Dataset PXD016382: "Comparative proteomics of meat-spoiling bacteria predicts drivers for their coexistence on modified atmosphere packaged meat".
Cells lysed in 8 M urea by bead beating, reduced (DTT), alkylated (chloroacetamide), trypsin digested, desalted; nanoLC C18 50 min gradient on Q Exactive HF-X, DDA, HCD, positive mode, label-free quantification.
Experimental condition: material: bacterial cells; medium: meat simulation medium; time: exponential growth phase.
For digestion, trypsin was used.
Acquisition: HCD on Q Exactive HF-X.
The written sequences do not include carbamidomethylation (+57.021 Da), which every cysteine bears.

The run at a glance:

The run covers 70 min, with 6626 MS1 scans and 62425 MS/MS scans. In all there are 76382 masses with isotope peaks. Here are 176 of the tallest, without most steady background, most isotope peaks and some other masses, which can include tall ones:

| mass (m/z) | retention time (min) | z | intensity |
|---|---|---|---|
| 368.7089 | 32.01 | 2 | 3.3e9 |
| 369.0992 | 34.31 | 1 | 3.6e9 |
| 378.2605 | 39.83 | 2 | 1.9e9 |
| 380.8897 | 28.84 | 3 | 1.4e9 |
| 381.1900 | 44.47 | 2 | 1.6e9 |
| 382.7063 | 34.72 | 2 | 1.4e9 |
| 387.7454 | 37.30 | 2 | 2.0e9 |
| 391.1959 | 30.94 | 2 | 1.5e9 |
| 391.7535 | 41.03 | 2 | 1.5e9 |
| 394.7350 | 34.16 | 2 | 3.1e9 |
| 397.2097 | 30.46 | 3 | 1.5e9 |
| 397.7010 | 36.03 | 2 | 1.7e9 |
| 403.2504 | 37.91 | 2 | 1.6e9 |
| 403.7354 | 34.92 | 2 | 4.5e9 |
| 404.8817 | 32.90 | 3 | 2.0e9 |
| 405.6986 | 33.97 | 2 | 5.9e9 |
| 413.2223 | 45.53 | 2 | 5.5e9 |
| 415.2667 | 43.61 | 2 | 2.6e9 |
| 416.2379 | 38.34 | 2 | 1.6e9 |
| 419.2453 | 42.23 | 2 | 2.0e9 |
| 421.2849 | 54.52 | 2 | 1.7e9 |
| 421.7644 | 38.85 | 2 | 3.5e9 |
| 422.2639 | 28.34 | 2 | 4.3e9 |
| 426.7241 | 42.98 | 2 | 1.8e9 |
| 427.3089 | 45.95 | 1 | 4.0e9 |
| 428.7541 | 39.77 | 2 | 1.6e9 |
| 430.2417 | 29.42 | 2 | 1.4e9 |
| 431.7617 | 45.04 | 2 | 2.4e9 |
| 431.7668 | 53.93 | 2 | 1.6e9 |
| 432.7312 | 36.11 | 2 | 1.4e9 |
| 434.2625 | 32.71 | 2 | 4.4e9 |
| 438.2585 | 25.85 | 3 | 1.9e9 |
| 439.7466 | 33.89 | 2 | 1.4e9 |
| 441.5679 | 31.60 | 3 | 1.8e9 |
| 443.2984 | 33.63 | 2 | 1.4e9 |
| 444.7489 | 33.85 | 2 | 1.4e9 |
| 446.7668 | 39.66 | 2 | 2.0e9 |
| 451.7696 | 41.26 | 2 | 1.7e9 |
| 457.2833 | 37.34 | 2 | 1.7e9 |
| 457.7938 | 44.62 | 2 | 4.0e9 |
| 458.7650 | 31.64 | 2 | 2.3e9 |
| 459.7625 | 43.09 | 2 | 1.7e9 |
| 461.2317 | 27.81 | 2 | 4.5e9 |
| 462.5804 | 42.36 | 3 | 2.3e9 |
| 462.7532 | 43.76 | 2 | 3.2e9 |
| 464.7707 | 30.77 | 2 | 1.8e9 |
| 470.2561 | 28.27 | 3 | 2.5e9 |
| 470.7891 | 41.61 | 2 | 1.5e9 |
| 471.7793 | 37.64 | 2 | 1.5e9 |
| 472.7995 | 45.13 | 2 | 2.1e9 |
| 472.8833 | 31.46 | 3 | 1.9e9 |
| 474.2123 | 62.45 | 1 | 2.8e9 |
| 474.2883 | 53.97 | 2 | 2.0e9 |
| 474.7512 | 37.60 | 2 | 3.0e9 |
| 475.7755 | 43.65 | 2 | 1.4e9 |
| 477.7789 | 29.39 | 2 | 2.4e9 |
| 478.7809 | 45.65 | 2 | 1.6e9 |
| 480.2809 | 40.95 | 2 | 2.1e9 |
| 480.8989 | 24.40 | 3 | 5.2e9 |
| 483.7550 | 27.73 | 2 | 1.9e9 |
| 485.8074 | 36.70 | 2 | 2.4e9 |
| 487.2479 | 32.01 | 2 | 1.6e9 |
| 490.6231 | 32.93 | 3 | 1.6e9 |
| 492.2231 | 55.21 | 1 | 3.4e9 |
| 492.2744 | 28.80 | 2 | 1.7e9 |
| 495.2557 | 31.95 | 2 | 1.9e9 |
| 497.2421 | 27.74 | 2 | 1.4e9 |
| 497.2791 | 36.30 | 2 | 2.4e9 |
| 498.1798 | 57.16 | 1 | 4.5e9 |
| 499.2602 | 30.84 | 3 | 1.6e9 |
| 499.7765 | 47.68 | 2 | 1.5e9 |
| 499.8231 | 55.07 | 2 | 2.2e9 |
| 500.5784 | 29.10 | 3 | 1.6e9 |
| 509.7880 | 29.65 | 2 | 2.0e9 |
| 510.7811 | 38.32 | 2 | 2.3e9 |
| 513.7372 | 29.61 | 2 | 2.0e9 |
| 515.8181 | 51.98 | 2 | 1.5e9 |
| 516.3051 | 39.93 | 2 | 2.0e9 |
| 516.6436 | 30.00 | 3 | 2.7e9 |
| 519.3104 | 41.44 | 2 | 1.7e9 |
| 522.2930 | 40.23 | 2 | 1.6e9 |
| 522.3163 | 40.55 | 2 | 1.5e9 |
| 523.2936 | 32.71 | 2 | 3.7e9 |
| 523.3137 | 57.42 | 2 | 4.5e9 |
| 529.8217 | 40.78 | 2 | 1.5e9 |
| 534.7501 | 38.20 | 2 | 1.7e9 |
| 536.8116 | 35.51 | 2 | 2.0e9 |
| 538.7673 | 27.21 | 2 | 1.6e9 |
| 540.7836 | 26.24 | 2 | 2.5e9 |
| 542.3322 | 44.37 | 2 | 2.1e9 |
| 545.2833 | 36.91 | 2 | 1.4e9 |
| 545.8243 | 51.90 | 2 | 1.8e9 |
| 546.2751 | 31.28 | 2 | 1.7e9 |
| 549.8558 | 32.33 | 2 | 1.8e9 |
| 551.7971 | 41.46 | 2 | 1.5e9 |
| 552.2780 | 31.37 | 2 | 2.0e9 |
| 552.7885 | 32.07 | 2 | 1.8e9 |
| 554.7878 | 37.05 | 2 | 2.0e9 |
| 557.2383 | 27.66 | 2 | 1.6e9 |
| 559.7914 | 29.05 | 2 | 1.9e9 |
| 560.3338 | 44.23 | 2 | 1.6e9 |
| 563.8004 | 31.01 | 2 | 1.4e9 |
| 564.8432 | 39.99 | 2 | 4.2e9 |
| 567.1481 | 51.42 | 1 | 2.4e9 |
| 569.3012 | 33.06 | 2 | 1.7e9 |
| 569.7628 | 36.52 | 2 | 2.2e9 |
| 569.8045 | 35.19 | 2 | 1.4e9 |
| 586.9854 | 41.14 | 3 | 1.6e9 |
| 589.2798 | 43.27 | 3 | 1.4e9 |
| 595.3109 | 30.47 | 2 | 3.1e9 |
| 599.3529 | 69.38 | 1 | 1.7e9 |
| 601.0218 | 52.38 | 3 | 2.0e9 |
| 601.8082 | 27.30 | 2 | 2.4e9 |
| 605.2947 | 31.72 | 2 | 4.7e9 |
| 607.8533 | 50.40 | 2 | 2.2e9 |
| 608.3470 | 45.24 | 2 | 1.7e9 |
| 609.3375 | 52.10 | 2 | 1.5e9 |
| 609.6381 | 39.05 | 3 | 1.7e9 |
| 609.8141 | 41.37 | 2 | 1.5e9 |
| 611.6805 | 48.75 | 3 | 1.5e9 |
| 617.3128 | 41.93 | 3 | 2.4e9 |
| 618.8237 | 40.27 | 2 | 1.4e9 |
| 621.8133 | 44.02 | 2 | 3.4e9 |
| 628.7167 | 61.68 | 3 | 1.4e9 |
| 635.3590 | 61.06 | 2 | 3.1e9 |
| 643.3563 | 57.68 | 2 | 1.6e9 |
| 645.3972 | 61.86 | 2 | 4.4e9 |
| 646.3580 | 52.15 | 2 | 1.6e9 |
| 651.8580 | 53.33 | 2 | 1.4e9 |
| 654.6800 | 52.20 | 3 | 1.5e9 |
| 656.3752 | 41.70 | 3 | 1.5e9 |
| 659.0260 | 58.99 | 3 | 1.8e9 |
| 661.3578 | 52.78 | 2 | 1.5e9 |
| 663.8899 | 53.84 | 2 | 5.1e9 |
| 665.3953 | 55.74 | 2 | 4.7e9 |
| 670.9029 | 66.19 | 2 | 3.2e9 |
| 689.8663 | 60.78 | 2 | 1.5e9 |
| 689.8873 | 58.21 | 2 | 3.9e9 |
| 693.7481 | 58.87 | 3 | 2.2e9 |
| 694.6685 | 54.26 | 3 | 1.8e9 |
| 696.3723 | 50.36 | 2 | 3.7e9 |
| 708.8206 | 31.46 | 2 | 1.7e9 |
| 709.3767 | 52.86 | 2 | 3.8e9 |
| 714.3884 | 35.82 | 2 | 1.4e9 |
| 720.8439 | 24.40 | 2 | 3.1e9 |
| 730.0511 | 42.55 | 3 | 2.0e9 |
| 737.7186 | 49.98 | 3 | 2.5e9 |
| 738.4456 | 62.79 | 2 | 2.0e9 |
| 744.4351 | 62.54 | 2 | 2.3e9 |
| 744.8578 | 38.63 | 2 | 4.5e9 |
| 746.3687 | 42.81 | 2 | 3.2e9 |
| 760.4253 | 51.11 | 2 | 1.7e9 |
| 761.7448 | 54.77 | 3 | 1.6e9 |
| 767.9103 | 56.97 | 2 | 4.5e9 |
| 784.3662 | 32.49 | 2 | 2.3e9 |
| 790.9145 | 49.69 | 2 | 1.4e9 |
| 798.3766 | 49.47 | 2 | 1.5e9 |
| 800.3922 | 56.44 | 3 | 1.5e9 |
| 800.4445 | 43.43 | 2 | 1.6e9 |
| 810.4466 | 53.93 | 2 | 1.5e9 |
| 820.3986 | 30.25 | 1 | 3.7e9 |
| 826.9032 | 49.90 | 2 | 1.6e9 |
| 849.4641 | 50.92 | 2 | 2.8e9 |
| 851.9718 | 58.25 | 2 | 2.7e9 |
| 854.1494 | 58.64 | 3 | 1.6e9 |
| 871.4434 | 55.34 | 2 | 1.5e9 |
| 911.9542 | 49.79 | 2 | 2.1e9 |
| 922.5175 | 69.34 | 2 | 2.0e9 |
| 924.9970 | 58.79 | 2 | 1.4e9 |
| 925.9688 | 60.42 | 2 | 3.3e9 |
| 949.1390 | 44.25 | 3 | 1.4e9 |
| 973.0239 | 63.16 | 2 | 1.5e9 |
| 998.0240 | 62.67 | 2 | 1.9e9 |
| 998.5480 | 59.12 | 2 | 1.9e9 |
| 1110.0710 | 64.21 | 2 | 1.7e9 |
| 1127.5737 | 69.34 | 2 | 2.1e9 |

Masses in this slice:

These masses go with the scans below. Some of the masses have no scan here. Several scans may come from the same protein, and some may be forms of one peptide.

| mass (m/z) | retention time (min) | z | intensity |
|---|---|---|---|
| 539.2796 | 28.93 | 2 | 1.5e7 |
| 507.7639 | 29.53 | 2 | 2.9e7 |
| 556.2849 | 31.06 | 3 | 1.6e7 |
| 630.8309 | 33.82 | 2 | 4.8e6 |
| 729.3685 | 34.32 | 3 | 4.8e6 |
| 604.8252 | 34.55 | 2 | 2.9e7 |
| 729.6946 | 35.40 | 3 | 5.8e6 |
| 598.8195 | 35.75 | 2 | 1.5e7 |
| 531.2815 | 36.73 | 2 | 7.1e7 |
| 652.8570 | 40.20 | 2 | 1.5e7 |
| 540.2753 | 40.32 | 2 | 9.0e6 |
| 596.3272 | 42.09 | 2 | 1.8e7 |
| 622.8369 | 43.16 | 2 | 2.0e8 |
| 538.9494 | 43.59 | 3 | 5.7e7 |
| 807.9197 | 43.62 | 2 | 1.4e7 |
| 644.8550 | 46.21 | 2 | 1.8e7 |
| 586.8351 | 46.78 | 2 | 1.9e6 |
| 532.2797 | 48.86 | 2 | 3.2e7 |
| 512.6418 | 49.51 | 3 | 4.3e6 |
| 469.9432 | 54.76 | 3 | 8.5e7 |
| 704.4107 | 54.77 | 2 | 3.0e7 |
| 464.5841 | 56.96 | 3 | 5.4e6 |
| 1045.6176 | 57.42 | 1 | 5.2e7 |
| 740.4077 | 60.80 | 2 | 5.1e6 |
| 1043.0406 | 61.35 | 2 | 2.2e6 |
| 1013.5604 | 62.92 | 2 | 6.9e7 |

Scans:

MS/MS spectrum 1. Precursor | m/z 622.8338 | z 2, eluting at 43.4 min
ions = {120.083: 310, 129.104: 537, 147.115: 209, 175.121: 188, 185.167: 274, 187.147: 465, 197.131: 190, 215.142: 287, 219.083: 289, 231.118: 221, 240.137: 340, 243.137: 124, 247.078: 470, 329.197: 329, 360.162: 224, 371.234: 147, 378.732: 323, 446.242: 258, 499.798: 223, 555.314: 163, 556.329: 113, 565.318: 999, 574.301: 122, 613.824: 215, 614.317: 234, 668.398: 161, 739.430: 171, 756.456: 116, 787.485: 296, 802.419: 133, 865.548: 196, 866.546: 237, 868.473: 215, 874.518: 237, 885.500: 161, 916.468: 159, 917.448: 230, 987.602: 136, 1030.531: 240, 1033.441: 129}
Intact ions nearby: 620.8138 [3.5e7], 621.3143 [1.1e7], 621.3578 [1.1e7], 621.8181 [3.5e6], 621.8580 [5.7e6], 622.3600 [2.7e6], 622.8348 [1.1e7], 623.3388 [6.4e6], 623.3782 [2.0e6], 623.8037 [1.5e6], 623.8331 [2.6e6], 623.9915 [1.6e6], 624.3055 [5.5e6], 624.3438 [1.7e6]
Top hit: DMIEALSRPGR
Conf.: firm, 99%
Identified fragments:
175.121 → y1+
329.197 → y3+
756.456 → y7+
378.732 → y7++
885.500 → y8+
499.798 → y9++
565.318 → y10++
247.078 → b2+
360.162 → b3+
916.468 → b8+
668.398 → y6-NH3+
739.430 → y7-NH3+
868.473 → y8-NH3+
219.083 → a2+
613.824 → parent-H2O++
614.317 → parent-NH3++
243.137 → int. IE
Likely also present: ITLDDIQPSSR (2+, m/z 622.83): b2+ 215.142, y4+ 446.242, y5+ 574.301, y7+ 802.419, y8+ 917.448, y9+ 1030.531

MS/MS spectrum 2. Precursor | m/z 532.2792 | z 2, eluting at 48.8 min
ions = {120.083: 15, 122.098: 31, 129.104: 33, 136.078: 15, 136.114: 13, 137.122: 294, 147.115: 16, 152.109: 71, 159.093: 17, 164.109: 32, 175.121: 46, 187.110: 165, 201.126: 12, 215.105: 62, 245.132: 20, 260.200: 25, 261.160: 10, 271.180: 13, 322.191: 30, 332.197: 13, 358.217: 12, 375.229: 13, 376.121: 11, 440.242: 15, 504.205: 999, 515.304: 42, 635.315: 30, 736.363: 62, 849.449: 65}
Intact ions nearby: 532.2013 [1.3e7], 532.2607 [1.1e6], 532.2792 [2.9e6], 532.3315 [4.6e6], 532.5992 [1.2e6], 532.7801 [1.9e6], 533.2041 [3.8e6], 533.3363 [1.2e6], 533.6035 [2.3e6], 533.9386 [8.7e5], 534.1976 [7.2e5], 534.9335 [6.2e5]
Top hit: DVLTMEDLK
Conf.: firm, 99%
Identified fragments:
147.115 → y1+
260.200 → y2+
375.229 → y3+
635.315 → y5+
736.363 → y6+
849.449 → y7+
215.105 → b2+
129.104 → y1-H2O+
187.110 → a2+
376.121 → int. MED

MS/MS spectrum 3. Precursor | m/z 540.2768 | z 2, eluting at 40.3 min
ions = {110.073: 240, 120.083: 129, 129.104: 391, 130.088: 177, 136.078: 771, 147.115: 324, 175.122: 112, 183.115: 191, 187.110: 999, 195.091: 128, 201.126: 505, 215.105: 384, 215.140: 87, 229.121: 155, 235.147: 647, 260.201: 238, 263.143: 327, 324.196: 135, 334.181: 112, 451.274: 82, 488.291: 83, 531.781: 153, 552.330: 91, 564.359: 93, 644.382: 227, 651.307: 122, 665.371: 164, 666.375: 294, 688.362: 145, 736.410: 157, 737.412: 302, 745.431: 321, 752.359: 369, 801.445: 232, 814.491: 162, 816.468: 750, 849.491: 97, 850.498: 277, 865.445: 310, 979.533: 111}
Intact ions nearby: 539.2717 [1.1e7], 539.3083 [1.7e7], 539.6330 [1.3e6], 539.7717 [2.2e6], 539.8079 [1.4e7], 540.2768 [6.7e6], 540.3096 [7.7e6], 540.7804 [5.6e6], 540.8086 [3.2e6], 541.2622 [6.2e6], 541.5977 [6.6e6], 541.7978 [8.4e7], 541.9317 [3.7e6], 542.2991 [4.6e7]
Against scan 2, the neutral mass is about 16.00 Da heavier. The peaks in common include that scan's b2+, y1+ and y2+. Moved by the same mass: scan 2's y5+ to 651.307, y6+ to 752.359, y7+ to 865.445.
Top hit: DVLTM(ox)EDLK
Conf.: firm, 99%
Identified fragments:
147.115 → y1+
260.201 → y2+
651.307 → y5+
752.359 → y6+
865.445 → y7+
215.105 → b2+
129.104 → y1-H2O+
130.088 → y1-NH3+
688.362 → y6-CH4SO+
801.445 → y7-CH4SO+
187.110 → a2+

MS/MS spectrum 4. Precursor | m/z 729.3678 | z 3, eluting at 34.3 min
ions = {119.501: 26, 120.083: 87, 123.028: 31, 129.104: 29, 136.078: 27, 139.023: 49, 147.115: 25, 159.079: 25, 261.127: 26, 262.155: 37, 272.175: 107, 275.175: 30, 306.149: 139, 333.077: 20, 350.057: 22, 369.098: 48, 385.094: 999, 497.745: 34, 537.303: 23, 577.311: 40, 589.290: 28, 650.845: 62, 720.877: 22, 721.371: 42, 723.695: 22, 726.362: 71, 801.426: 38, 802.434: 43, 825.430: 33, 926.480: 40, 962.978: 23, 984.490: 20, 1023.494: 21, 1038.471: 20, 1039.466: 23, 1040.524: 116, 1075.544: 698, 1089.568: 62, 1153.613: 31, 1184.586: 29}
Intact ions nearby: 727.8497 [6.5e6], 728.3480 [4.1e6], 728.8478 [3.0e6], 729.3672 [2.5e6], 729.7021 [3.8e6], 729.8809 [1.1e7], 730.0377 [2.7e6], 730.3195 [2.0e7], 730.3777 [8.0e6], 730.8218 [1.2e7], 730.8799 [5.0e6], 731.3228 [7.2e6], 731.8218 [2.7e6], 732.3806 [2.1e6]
Top hit: TTATNVVAYRDENGRFESR
Conf.: speculative, 25%
Identified fragments:
262.155 → y2+
497.745 → y8++
962.978 → b17++
723.695 → parent-NH3+++
120.083 → F immonium
136.078 → Y immonium

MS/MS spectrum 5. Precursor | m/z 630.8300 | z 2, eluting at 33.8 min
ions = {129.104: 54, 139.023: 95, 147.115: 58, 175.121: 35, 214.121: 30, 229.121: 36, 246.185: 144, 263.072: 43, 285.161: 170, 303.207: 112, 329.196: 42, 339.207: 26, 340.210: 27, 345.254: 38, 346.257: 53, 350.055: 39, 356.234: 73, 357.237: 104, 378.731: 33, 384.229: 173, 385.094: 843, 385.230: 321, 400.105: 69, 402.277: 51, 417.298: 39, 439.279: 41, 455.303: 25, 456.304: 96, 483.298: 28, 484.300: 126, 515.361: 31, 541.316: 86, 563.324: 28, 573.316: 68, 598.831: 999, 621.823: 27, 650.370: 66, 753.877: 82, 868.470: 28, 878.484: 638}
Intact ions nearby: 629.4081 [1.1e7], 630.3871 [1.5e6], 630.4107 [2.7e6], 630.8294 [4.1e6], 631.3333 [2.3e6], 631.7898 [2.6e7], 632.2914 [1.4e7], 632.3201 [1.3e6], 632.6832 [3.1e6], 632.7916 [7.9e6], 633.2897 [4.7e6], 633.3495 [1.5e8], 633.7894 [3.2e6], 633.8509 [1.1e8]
Compared with scan 1, the neutral mass is about 15.99 Da heavier. Recurring here: that scan's y1+, y3+ and y7++. Moved by the same mass, divided by the ion's charge: that scan's b2+ to 263.072, y10++ to 573.316.
Top hit: DM(ox)IEALSRPGR
Conf.: good, 90%
Identified fragments:
175.121 → y1+
329.196 → y3+
378.731 → y7++
573.316 → y10++
263.072 → b2+
868.470 → y8-NH3+
541.316 → y10-CH4SO++
598.831 → parent-CH4SO++
621.823 → parent-H2O++

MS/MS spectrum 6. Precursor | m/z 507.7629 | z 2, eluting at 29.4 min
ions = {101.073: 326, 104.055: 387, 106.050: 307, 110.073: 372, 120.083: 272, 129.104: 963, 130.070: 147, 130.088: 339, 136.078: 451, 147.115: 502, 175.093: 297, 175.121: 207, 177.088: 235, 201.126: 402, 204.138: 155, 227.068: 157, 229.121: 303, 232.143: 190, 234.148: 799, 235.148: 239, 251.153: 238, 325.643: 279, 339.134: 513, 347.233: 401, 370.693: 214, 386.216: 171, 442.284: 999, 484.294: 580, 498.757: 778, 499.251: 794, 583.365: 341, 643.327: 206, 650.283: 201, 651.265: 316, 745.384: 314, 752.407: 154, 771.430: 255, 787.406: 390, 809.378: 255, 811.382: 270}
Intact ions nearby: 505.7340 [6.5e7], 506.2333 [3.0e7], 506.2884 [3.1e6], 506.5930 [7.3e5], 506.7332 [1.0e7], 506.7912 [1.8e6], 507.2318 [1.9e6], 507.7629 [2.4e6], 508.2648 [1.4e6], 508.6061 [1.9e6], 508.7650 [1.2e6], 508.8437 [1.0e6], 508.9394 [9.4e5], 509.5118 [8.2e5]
Top hit: QDGMVHISK
Conf.: firm, 99%
Identified fragments:
147.115 → y1+
234.148 → y2+
347.233 → y3+
484.294 → y4+
583.365 → y5+
771.430 → y7+
386.216 → y7++
129.104 → y1-H2O+
130.088 → y1-NH3+
227.068 → b2-NH3+
650.283 → b6-H2O+
651.265 → b6-NH3+
325.643 → b6-H2O++
101.073 → a1+
498.757 → parent-H2O++
499.251 → parent-NH3++
201.126 → int. IS
251.153 → int. HI
104.055 → M immonium
110.073 → H immonium

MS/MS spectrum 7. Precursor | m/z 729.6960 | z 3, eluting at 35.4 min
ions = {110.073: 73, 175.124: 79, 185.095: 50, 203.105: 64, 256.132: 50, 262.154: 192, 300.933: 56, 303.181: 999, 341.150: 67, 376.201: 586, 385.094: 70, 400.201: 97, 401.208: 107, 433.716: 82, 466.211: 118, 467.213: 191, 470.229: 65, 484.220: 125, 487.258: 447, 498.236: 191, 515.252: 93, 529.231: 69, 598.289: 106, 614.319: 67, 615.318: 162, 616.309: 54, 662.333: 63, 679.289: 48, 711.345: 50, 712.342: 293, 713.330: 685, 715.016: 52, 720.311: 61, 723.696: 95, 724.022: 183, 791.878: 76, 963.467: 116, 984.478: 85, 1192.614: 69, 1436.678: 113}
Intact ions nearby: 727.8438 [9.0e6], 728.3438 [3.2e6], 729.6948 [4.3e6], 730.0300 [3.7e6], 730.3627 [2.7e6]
Top hit: TTATNVVAYRDEN(deam)GRFESR
Conf.: good, 90%
Identified fragments:
175.124 → y1+
262.154 → y2+
376.201 → y6++
433.716 → y7++
498.236 → y8++
662.333 → y17+++
203.105 → b2+
1192.614 → b11+
1436.678 → b13+
963.467 → b17++
791.878 → y13-NH3++
984.478 → y17-NH3++
185.095 → b2-H2O+
256.132 → b3-H2O+
723.696 → parent-H2O+++
724.022 → parent-NH3+++

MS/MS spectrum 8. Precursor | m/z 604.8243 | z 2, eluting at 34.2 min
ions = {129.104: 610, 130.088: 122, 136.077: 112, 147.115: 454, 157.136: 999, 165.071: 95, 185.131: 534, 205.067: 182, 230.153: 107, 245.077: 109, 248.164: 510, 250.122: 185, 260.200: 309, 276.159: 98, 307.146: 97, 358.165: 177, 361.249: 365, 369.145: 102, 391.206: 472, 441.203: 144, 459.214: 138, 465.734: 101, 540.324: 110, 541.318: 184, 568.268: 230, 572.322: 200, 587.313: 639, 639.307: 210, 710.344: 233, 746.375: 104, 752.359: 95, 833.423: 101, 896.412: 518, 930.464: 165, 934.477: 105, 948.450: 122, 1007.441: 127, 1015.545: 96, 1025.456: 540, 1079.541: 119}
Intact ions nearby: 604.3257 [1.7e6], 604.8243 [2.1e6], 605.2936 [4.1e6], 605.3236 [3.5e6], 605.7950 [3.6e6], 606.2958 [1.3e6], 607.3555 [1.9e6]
Top hit: KDVLTM(ox)EDLK selected as M+1
Conf.: good, 85%
Identified fragments:
147.115 → y1+
260.200 → y2+
752.359 → y6+
1079.541 → y9+
833.423 → b7+
948.450 → b8+
129.104 → y1-H2O+
130.088 → y1-NH3+
587.313 → y5-CH4SO+
1015.545 → y9-CH4SO+
572.322 → parent-CH4SO++

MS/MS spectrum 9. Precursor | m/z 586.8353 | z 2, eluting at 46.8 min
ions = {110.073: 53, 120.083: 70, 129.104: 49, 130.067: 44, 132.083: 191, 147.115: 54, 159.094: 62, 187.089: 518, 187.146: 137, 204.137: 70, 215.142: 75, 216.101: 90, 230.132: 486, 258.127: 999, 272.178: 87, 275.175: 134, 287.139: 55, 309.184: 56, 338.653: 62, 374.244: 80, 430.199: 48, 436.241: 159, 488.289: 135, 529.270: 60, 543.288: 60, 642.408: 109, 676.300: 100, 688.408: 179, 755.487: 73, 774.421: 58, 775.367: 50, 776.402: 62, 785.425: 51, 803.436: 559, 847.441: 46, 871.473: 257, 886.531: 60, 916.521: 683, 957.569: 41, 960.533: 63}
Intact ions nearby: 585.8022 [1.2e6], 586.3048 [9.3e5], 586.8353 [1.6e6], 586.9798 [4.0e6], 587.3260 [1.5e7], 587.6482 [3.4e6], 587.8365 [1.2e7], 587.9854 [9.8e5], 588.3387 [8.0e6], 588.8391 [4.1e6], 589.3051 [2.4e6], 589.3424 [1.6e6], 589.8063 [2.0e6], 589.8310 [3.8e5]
Top hit: NTAMIGTIVPR
Conf.: good, 90%
Identified fragments:
272.178 → y2+
642.408 → y6+
755.487 → y7+
886.531 → y8+
957.569 → y9+
216.101 → b2+
287.139 → b3+
Likely also present: AWIDTVNVAGK (2+, m/z 587.33): y1+ 147.115, y2+ 204.137, b2+ 258.127, y3+ 275.175, y4+ 374.244, y5+ 488.289, y7+ 688.408, y8+ 803.436, y9+ 916.521

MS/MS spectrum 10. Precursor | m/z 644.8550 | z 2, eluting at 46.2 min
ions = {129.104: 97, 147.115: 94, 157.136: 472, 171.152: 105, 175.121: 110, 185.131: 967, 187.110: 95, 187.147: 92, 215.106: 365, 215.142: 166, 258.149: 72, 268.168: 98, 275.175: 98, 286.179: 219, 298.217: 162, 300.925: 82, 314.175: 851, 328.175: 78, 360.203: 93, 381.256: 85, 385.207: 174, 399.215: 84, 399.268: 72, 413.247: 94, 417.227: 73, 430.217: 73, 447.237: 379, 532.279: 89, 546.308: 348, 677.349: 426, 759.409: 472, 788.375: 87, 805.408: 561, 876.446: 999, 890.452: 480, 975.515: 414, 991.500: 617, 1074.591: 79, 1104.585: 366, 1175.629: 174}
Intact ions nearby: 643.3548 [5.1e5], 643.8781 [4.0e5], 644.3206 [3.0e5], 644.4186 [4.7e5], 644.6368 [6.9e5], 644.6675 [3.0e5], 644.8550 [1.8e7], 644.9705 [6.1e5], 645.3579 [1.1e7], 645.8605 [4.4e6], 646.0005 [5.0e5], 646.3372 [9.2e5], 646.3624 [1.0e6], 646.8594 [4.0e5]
Top hit: IALTMLNQEQK
Conf.: good, 90%
Identified fragments:
147.115 → y1+
275.175 → y2+
532.279 → y4+
759.409 → y6+
890.452 → y7+
991.500 → y8+
1104.585 → y9+
1175.629 → y10+
185.131 → b2+
298.217 → b3+
399.268 → b4+
129.104 → y1-H2O+
258.149 → y2-NH3+
381.256 → b4-H2O+
157.136 → a2+
187.147 → int. LT-CO
215.142 → int. LT
268.168 → int. ALT-H2O
286.179 → int. ALT
Likely also present: VDVVAQMVSANR (2+, m/z 644.85): y1+ 175.121, b2+ 215.106, b3+ 314.175, y3+ 360.203, b4+ 413.247, y4+ 447.237, y5+ 546.308, y6+ 677.349, y7+ 805.408, y8+ 876.446, y9+ 975.515, y10+ 1074.591

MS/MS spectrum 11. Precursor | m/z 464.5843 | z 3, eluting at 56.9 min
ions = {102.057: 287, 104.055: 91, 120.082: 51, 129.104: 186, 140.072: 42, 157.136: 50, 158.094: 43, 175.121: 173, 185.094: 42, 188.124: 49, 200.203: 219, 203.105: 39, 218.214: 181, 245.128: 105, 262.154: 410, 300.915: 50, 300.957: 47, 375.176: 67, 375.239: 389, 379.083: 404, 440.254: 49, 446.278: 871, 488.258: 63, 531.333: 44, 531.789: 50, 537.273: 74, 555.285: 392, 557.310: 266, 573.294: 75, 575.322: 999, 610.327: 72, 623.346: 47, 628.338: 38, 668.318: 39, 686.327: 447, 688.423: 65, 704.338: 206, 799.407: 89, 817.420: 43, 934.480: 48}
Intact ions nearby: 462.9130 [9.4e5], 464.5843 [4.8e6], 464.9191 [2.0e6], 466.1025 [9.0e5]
Top hit: ETVKDMIEALSR
Conf.: firm, 99%
Identified fragments:
175.121 → y1+
262.154 → y2+
375.239 → y3+
188.124 → y3++
446.278 → y4+
575.322 → y5+
934.480 → y8+
531.789 → y9++
573.294 → b5+
704.338 → b6+
817.420 → b7+
158.094 → y1-NH3+
245.128 → y2-NH3+
557.310 → y5-H2O+
440.254 → b4-H2O+
555.285 → b5-H2O+
686.327 → b6-H2O+
799.407 → b7-H2O+
102.057 → a1+
203.105 → a2+
375.176 → int. KDM
488.258 → int. KDMI
104.055 → M immonium

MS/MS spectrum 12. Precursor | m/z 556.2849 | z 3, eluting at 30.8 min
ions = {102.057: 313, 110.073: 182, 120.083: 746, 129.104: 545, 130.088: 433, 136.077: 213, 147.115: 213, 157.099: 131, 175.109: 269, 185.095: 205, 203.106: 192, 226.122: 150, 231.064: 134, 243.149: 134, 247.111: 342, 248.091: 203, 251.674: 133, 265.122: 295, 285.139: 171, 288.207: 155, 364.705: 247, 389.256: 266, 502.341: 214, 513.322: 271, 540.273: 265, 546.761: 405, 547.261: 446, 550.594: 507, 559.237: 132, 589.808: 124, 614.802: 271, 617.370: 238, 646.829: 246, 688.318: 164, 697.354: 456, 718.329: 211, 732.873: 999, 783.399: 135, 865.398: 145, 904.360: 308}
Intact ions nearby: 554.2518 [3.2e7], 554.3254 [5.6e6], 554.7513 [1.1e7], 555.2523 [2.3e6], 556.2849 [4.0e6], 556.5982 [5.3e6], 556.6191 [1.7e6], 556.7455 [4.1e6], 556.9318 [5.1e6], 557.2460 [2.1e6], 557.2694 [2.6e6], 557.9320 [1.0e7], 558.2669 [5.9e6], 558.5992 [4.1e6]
Top hit: TTATNVVAYRDENGR
Conf.: good, 90%
Identified fragments:
540.273 → y9++
589.808 → y10++
646.829 → y11++
697.354 → y12++
732.873 → y13++
783.399 → y14++
203.106 → b2+
185.095 → b2-H2O+
175.109 → a2+
102.057 → E immonium
136.077 → Y immonium

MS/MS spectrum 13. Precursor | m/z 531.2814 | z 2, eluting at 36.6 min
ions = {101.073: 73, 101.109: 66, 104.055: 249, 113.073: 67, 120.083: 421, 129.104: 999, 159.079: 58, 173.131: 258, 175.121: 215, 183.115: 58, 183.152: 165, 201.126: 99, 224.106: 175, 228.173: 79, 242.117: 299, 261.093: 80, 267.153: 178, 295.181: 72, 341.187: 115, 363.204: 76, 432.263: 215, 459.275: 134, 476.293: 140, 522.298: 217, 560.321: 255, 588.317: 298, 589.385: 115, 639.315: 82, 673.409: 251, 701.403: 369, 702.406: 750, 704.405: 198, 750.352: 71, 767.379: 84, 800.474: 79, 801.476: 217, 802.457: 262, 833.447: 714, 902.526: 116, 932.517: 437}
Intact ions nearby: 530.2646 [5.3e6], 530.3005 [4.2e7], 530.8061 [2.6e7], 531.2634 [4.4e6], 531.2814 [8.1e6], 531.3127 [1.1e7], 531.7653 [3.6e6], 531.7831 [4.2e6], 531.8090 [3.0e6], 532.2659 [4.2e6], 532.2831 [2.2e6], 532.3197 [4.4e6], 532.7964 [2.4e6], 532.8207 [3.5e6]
Top hit: AGMELQGTVR
Conf.: firm, 99%
Identified fragments:
175.121 → y1+
432.263 → y4+
560.321 → y5+
673.409 → y6+
802.457 → y7+
101.073 → a2+
104.055 → M immonium
Likely also present: KVEDILTSR (2+, m/z 530.81): b2+ 228.173, y3+ 363.204, y6+ 704.405, y7+ 833.447, y8+ 932.517

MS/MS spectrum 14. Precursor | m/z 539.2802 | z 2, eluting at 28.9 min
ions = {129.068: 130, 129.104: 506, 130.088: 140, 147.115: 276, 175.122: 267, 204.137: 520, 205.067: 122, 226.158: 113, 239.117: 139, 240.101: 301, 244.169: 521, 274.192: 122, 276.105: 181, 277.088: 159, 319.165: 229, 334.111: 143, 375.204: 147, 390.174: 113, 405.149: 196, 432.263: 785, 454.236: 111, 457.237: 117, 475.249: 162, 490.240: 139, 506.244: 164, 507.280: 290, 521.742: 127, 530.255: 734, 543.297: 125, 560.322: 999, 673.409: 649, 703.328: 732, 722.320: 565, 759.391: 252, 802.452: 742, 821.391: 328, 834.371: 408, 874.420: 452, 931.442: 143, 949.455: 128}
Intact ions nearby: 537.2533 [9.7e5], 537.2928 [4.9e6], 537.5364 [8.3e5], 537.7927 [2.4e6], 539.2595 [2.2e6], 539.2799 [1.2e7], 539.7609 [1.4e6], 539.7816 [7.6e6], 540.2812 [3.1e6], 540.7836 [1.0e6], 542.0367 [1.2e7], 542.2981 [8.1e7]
Relative to scan 13, the neutral mass is about 16.00 Da heavier. The peaks in common include that scan's y1+, y4+, y5+, y6+ and y7+.
Top hit: AGM(ox)ELQGTVR
Conf.: firm, 99%
Identified fragments:
175.122 → y1+
274.192 → y2+
432.263 → y4+
560.322 → y5+
673.409 → y6+
802.452 → y7+
475.249 → y8++
129.068 → b2+
276.105 → b3+
405.149 → b4+
543.297 → y5-NH3+
454.236 → b5-CH4SO+
507.280 → parent-CH4SO++
334.111 → int. GM(ox)E
390.174 → int. M(ox)EL

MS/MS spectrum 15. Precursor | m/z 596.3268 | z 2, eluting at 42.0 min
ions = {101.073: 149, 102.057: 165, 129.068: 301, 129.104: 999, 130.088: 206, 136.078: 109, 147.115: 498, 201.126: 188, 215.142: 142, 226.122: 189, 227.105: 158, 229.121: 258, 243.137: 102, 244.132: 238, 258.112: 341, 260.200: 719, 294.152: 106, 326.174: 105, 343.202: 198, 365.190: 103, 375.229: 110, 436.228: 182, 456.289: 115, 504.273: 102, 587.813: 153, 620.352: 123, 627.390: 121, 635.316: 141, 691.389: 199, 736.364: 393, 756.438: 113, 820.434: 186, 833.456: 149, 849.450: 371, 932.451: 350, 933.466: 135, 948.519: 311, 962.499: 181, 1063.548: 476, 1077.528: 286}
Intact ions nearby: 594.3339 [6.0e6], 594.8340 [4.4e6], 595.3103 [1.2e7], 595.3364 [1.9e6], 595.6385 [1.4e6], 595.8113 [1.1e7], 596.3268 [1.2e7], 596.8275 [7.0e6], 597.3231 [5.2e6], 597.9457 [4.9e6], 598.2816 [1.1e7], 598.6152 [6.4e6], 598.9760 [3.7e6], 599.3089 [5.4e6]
Against scan 2, this peptide measures about 128.10 Da heavier. The peaks in common include that scan's y1+, y2+, y3+, y5+, y6+ and y7+. Moved by the same mass: that scan's b2+ to 343.202 (b3+ here).
Top hit: KDVLTMEDLK
Conf.: firm, 99%
Identified fragments:
147.115 → y1+
260.200 → y2+
375.229 → y3+
504.273 → y4+
635.316 → y5+
736.364 → y6+
849.450 → y7+
948.519 → y8+
1063.548 → y9+
244.132 → b2+
343.202 → b3+
456.289 → b4+
932.451 → b8+
129.104 → y1-H2O+
130.088 → y1-NH3+
226.122 → b2-H2O+
227.105 → b2-NH3+
326.174 → b3-NH3+
587.813 → parent-NH3++
201.126 → int. DL-CO
215.142 → int. LT
229.121 → int. DL
102.057 → E immonium
Likely also present: GAELEAAIAAM(ox)K (2+, m/z 595.81): b2+ 129.068, b3+ 258.112, y2+ 294.152, y3+ 365.190, y4+ 436.228, y6+ 620.352, y7+ 691.389, y8+ 820.434

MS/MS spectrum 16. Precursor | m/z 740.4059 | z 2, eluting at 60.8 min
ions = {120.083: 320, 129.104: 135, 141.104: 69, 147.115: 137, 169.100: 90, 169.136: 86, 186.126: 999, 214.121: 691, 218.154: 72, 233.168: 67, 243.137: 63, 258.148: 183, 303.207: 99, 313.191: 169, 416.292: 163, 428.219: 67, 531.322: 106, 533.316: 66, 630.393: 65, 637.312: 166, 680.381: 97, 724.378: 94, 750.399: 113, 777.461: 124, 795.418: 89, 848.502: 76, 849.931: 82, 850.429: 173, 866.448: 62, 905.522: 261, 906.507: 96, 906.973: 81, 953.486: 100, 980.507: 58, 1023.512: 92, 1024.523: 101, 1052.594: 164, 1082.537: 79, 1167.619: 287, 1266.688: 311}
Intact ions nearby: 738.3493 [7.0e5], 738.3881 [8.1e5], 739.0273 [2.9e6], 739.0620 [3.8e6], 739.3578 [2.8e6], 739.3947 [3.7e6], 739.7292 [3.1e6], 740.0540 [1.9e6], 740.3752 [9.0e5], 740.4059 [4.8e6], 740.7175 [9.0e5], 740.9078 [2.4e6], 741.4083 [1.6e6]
Top hit: NVVDFGAFVDIGVK
Conf.: firm, 99%
Identified fragments:
147.115 → y1+
303.207 → y3+
416.292 → y4+
531.322 → y5+
630.393 → y6+
777.461 → y7+
848.502 → y8+
905.522 → y9+
1052.594 → y10+
1167.619 → y11+
1266.688 → y12+
214.121 → b2+
313.191 → b3+
428.219 → b4+
850.429 → b8+
129.104 → y1-H2O+
186.126 → a2+
120.083 → F immonium

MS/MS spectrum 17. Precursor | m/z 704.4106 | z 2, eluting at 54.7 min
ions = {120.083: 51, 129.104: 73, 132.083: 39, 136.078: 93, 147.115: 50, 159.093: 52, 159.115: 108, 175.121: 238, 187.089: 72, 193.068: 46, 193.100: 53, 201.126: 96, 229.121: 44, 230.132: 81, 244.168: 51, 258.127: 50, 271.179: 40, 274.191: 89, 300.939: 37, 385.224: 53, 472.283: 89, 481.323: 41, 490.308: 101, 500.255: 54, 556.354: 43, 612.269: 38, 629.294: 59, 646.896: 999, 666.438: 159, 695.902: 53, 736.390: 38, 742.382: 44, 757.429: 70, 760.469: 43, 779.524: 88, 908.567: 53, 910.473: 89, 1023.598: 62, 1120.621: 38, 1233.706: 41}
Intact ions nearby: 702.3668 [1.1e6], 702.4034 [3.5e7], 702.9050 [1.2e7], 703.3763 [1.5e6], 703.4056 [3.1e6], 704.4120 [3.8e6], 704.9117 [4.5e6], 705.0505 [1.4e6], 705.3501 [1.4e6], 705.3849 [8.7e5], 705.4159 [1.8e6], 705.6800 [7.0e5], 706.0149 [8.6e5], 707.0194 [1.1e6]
Top hit: DLRDELPAPLLR
Conf.: firm, 99%
Identified fragments:
175.121 → y1+
666.438 → y6+
779.524 → y7+
908.567 → y8+
1023.598 → y9+
646.896 → y11++
229.121 → b2+
385.224 → b3+
500.255 → b4+
629.294 → b5+
742.382 → b6+
910.473 → b8+
1120.621 → b10+
1233.706 → b11+
271.179 → y2-NH3+
481.323 → y4-NH3+
612.269 → b5-NH3+
201.126 → a2+
695.902 → parent-NH3++

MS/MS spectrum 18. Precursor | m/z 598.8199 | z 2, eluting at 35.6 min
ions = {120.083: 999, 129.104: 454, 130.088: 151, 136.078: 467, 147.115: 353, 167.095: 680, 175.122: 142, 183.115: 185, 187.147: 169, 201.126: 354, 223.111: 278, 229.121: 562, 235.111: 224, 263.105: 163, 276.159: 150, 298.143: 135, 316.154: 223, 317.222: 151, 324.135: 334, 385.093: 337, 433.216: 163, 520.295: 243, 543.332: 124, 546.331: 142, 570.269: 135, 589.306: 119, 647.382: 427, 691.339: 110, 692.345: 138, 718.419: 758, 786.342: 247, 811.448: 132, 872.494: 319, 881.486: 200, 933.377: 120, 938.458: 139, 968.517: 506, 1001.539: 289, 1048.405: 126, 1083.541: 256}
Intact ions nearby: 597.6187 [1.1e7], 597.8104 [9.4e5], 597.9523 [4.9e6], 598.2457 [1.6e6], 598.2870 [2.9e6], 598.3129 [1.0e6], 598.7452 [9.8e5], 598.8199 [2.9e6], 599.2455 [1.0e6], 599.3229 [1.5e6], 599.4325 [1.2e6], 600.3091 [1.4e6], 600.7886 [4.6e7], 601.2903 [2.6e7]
Top hit: LDSYATTQGLK
Conf.: firm, 99%
Identified fragments:
147.115 → y1+
317.222 → y3+
546.331 → y5+
647.382 → y6+
718.419 → y7+
881.486 → y8+
968.517 → y9+
1083.541 → y10+
229.121 → b2+
316.154 → b3+
129.104 → y1-H2O+
130.088 → y1-NH3+
298.143 → b3-H2O+
201.126 → a2+
235.111 → int. YA
136.078 → Y immonium

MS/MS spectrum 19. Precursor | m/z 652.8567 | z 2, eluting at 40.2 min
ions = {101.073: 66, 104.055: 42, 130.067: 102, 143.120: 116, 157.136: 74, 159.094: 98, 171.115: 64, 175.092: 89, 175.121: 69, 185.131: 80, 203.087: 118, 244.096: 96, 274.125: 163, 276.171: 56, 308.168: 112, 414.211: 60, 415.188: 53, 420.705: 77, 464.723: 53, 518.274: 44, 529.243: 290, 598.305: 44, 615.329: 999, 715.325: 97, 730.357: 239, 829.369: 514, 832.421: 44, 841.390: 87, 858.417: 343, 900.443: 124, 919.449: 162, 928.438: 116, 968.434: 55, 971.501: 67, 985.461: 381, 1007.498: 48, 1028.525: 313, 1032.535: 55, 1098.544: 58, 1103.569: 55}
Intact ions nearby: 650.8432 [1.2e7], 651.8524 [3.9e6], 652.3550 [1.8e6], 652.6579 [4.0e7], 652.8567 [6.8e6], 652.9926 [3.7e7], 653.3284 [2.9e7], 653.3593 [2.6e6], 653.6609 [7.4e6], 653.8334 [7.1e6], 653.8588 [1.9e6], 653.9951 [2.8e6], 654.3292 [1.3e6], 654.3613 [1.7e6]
Top hit: IALTM(ox)LNQEQK
Conf.: tentative, 60%
Identified fragments:
1007.498 → y8+
185.131 → b2+
157.136 → a2+
104.055 → M immonium

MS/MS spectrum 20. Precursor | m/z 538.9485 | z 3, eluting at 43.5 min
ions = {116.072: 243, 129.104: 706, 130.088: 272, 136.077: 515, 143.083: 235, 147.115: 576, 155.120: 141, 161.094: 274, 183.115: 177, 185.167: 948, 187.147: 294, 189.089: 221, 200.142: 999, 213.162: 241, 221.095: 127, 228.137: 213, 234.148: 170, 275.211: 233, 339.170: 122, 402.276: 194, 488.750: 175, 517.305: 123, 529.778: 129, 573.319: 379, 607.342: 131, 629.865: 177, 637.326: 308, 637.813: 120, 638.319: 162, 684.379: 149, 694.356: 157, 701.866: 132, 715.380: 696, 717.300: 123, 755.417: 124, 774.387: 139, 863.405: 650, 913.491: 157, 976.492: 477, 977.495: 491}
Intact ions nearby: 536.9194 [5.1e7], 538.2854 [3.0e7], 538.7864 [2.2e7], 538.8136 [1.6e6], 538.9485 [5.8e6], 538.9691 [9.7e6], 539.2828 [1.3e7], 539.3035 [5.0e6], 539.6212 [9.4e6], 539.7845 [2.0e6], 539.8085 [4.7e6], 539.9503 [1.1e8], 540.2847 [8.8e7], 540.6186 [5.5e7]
Top hit: NILDNTGIHPETYK
Conf.: good, 90%
Identified fragments:
147.115 → y1+
637.326 → y5+
774.387 → y6+
637.813 → y11++
694.356 → y12++
228.137 → b2+
129.104 → y1-H2O+
130.088 → y1-NH3+
529.778 → b10-NH3++
200.142 → a2+
136.077 → Y immonium
638.319 → y11++ iso1

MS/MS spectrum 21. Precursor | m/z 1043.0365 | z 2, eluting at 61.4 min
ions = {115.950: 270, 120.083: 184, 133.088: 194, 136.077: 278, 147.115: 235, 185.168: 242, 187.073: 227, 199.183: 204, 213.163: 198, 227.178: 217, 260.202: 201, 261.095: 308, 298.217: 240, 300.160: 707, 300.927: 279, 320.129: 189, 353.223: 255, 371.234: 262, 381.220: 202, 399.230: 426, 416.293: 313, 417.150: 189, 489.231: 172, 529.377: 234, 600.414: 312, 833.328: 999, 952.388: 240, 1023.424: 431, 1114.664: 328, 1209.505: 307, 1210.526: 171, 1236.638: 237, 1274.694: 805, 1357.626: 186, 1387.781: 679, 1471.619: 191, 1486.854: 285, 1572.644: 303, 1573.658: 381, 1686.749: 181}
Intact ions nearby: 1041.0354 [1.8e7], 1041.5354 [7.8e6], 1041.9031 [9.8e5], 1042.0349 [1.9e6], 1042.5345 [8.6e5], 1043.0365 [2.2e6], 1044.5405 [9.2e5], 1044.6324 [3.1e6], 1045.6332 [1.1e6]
Top hit: MESSYVICATDNIALGVLK selected as M+1
Conf.: firm, 99%
Identified fragments:
147.115 → y1+
260.202 → y2+
416.293 → y4+
529.377 → y5+
600.414 → y6+
1114.664 → y11+
1274.694 → y12+
1387.781 → y13+
1486.854 → y14+
261.095 → b2+
417.150 → b4-H2O+
320.129 → a3+
298.217 → int. IAL
136.077 → Y immonium

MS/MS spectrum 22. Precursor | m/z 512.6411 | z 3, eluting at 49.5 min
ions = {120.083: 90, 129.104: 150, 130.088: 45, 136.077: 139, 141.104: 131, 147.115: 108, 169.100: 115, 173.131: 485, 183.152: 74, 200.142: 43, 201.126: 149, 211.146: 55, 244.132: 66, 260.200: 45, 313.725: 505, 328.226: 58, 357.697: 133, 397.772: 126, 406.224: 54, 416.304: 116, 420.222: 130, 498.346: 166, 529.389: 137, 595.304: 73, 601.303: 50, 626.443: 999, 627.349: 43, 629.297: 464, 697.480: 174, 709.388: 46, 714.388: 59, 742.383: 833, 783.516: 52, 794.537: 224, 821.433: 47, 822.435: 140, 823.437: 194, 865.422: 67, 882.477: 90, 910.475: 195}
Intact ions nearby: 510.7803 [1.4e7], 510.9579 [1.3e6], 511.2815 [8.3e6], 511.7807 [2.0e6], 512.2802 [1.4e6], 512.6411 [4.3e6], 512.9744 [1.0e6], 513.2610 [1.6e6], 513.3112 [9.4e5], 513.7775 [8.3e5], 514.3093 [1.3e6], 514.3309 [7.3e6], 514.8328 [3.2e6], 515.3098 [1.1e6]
Relative to scan 17, this peptide measures about 128.09 Da heavier. Recurring here: that scan's b5+, b6+ and b8+. Moved by the same mass: that scan's y6+ to 794.537 (y7+ here).
Top hit: DLRDELPAPLLRK
Conf.: firm, 99%
Identified fragments:
147.115 → y1+
416.304 → y3+
529.389 → y4+
626.443 → y5+
313.725 → y5++
697.480 → y6+
794.537 → y7+
397.772 → y7++
629.297 → b5+
742.383 → b6+
420.222 → b7++
910.475 → b8+
129.104 → y1-H2O+
130.088 → y1-NH3+
200.142 → y3-NH3++
821.433 → b7-H2O+
201.126 → a2+
601.303 → a5+
714.388 → a6+
882.477 → a8+
141.104 → int. PA-CO
169.100 → int. PA
183.152 → int. LP-CO
211.146 → int. LP

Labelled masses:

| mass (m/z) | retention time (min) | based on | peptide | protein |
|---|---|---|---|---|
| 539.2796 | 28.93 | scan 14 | AGM(ox)ELQGTVR | Tex family protein (A0AAW9K2F2) |
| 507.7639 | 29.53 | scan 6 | QDGMVHISK | Tex family protein (A0AAW9K2F2) |
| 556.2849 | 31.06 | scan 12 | TTATNVVAYRDENGR | Tex family protein (A0AAW9K2F2) |
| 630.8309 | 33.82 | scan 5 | DM(ox)IEALSRPGR | Tex family protein (A0AAW9K2F2) |
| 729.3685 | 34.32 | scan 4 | TTATNVVAYRDENGRFESR (only a guess) | Tex family protein (A0AAW9K2F2), if the peptide is right |
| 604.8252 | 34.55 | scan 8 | KDVLTM(ox)EDLK selected as M+1 | Tex family protein (A0AAW9K2F2) |
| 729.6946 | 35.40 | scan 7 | TTATNVVAYRDEN(deam)GRFESR | Tex family protein (A0AAW9K2F2) |
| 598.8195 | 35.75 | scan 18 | LDSYATTQGLK | LacI family DNA-binding transcriptional regulator (A0AAW9K2I6) |
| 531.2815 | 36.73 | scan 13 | AGMELQGTVR | Tex family protein (A0AAW9K2F2) |
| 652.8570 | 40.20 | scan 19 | IALTM(ox)LNQEQK (uncertain) | Tex family protein (A0AAW9K2F2), if the peptide is right |
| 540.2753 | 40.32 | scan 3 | DVLTM(ox)EDLK | Tex family protein (A0AAW9K2F2) |
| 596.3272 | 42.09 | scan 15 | KDVLTMEDLK | Tex family protein (A0AAW9K2F2) |
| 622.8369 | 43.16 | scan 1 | DMIEALSRPGR | Tex family protein (A0AAW9K2F2) |
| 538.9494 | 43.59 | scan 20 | NILDNTGIHPETYK | Tex family protein (A0AAW9K2F2) |
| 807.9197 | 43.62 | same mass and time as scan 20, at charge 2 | NILDNTGIHPETYK | Tex family protein (A0AAW9K2F2) |
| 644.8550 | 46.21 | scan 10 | IALTMLNQEQK | Tex family protein (A0AAW9K2F2) |
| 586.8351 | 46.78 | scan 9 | NTAMIGTIVPR | LacI family DNA-binding transcriptional regulator (A0AAW9K2I6) |
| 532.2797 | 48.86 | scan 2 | DVLTMEDLK | Tex family protein (A0AAW9K2F2) |
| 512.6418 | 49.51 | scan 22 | DLRDELPAPLLRK | Tex family protein (A0AAW9K2F2) |
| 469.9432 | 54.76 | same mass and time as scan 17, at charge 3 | DLRDELPAPLLR | Tex family protein (A0AAW9K2F2) |
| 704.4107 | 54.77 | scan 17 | DLRDELPAPLLR | Tex family protein (A0AAW9K2F2) |
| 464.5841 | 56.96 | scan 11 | ETVKDMIEALSR | Tex family protein (A0AAW9K2F2) |
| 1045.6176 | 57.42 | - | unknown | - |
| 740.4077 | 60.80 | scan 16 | NVVDFGAFVDIGVK | Tex family protein (A0AAW9K2F2) |
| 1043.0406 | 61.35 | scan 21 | MESSYVICATDNIALGVLK selected as M+1 | LacI family DNA-binding transcriptional regulator (A0AAW9K2I6) |
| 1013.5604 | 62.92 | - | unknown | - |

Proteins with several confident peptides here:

- Scans 1, 2, 3, 5, 6, 7, 8, 10, 11, 12, 13, 14, 15, 16, 17, 20 and 22: 13 peptides of Tex family protein (RAK27_02240, A0AAW9K2F2). These scans cover residues 514-532, 560-573, 615-684 and 717-727 of its 727 residues. Scans 4 and 19 may belong here too.
- Scans 9, 18 and 21: 3 peptides of LacI family DNA-binding transcriptional regulator (RAK27_02510, A0AAW9K2I6). These scans cover residues 57-78 and 229-247 of its 325 residues.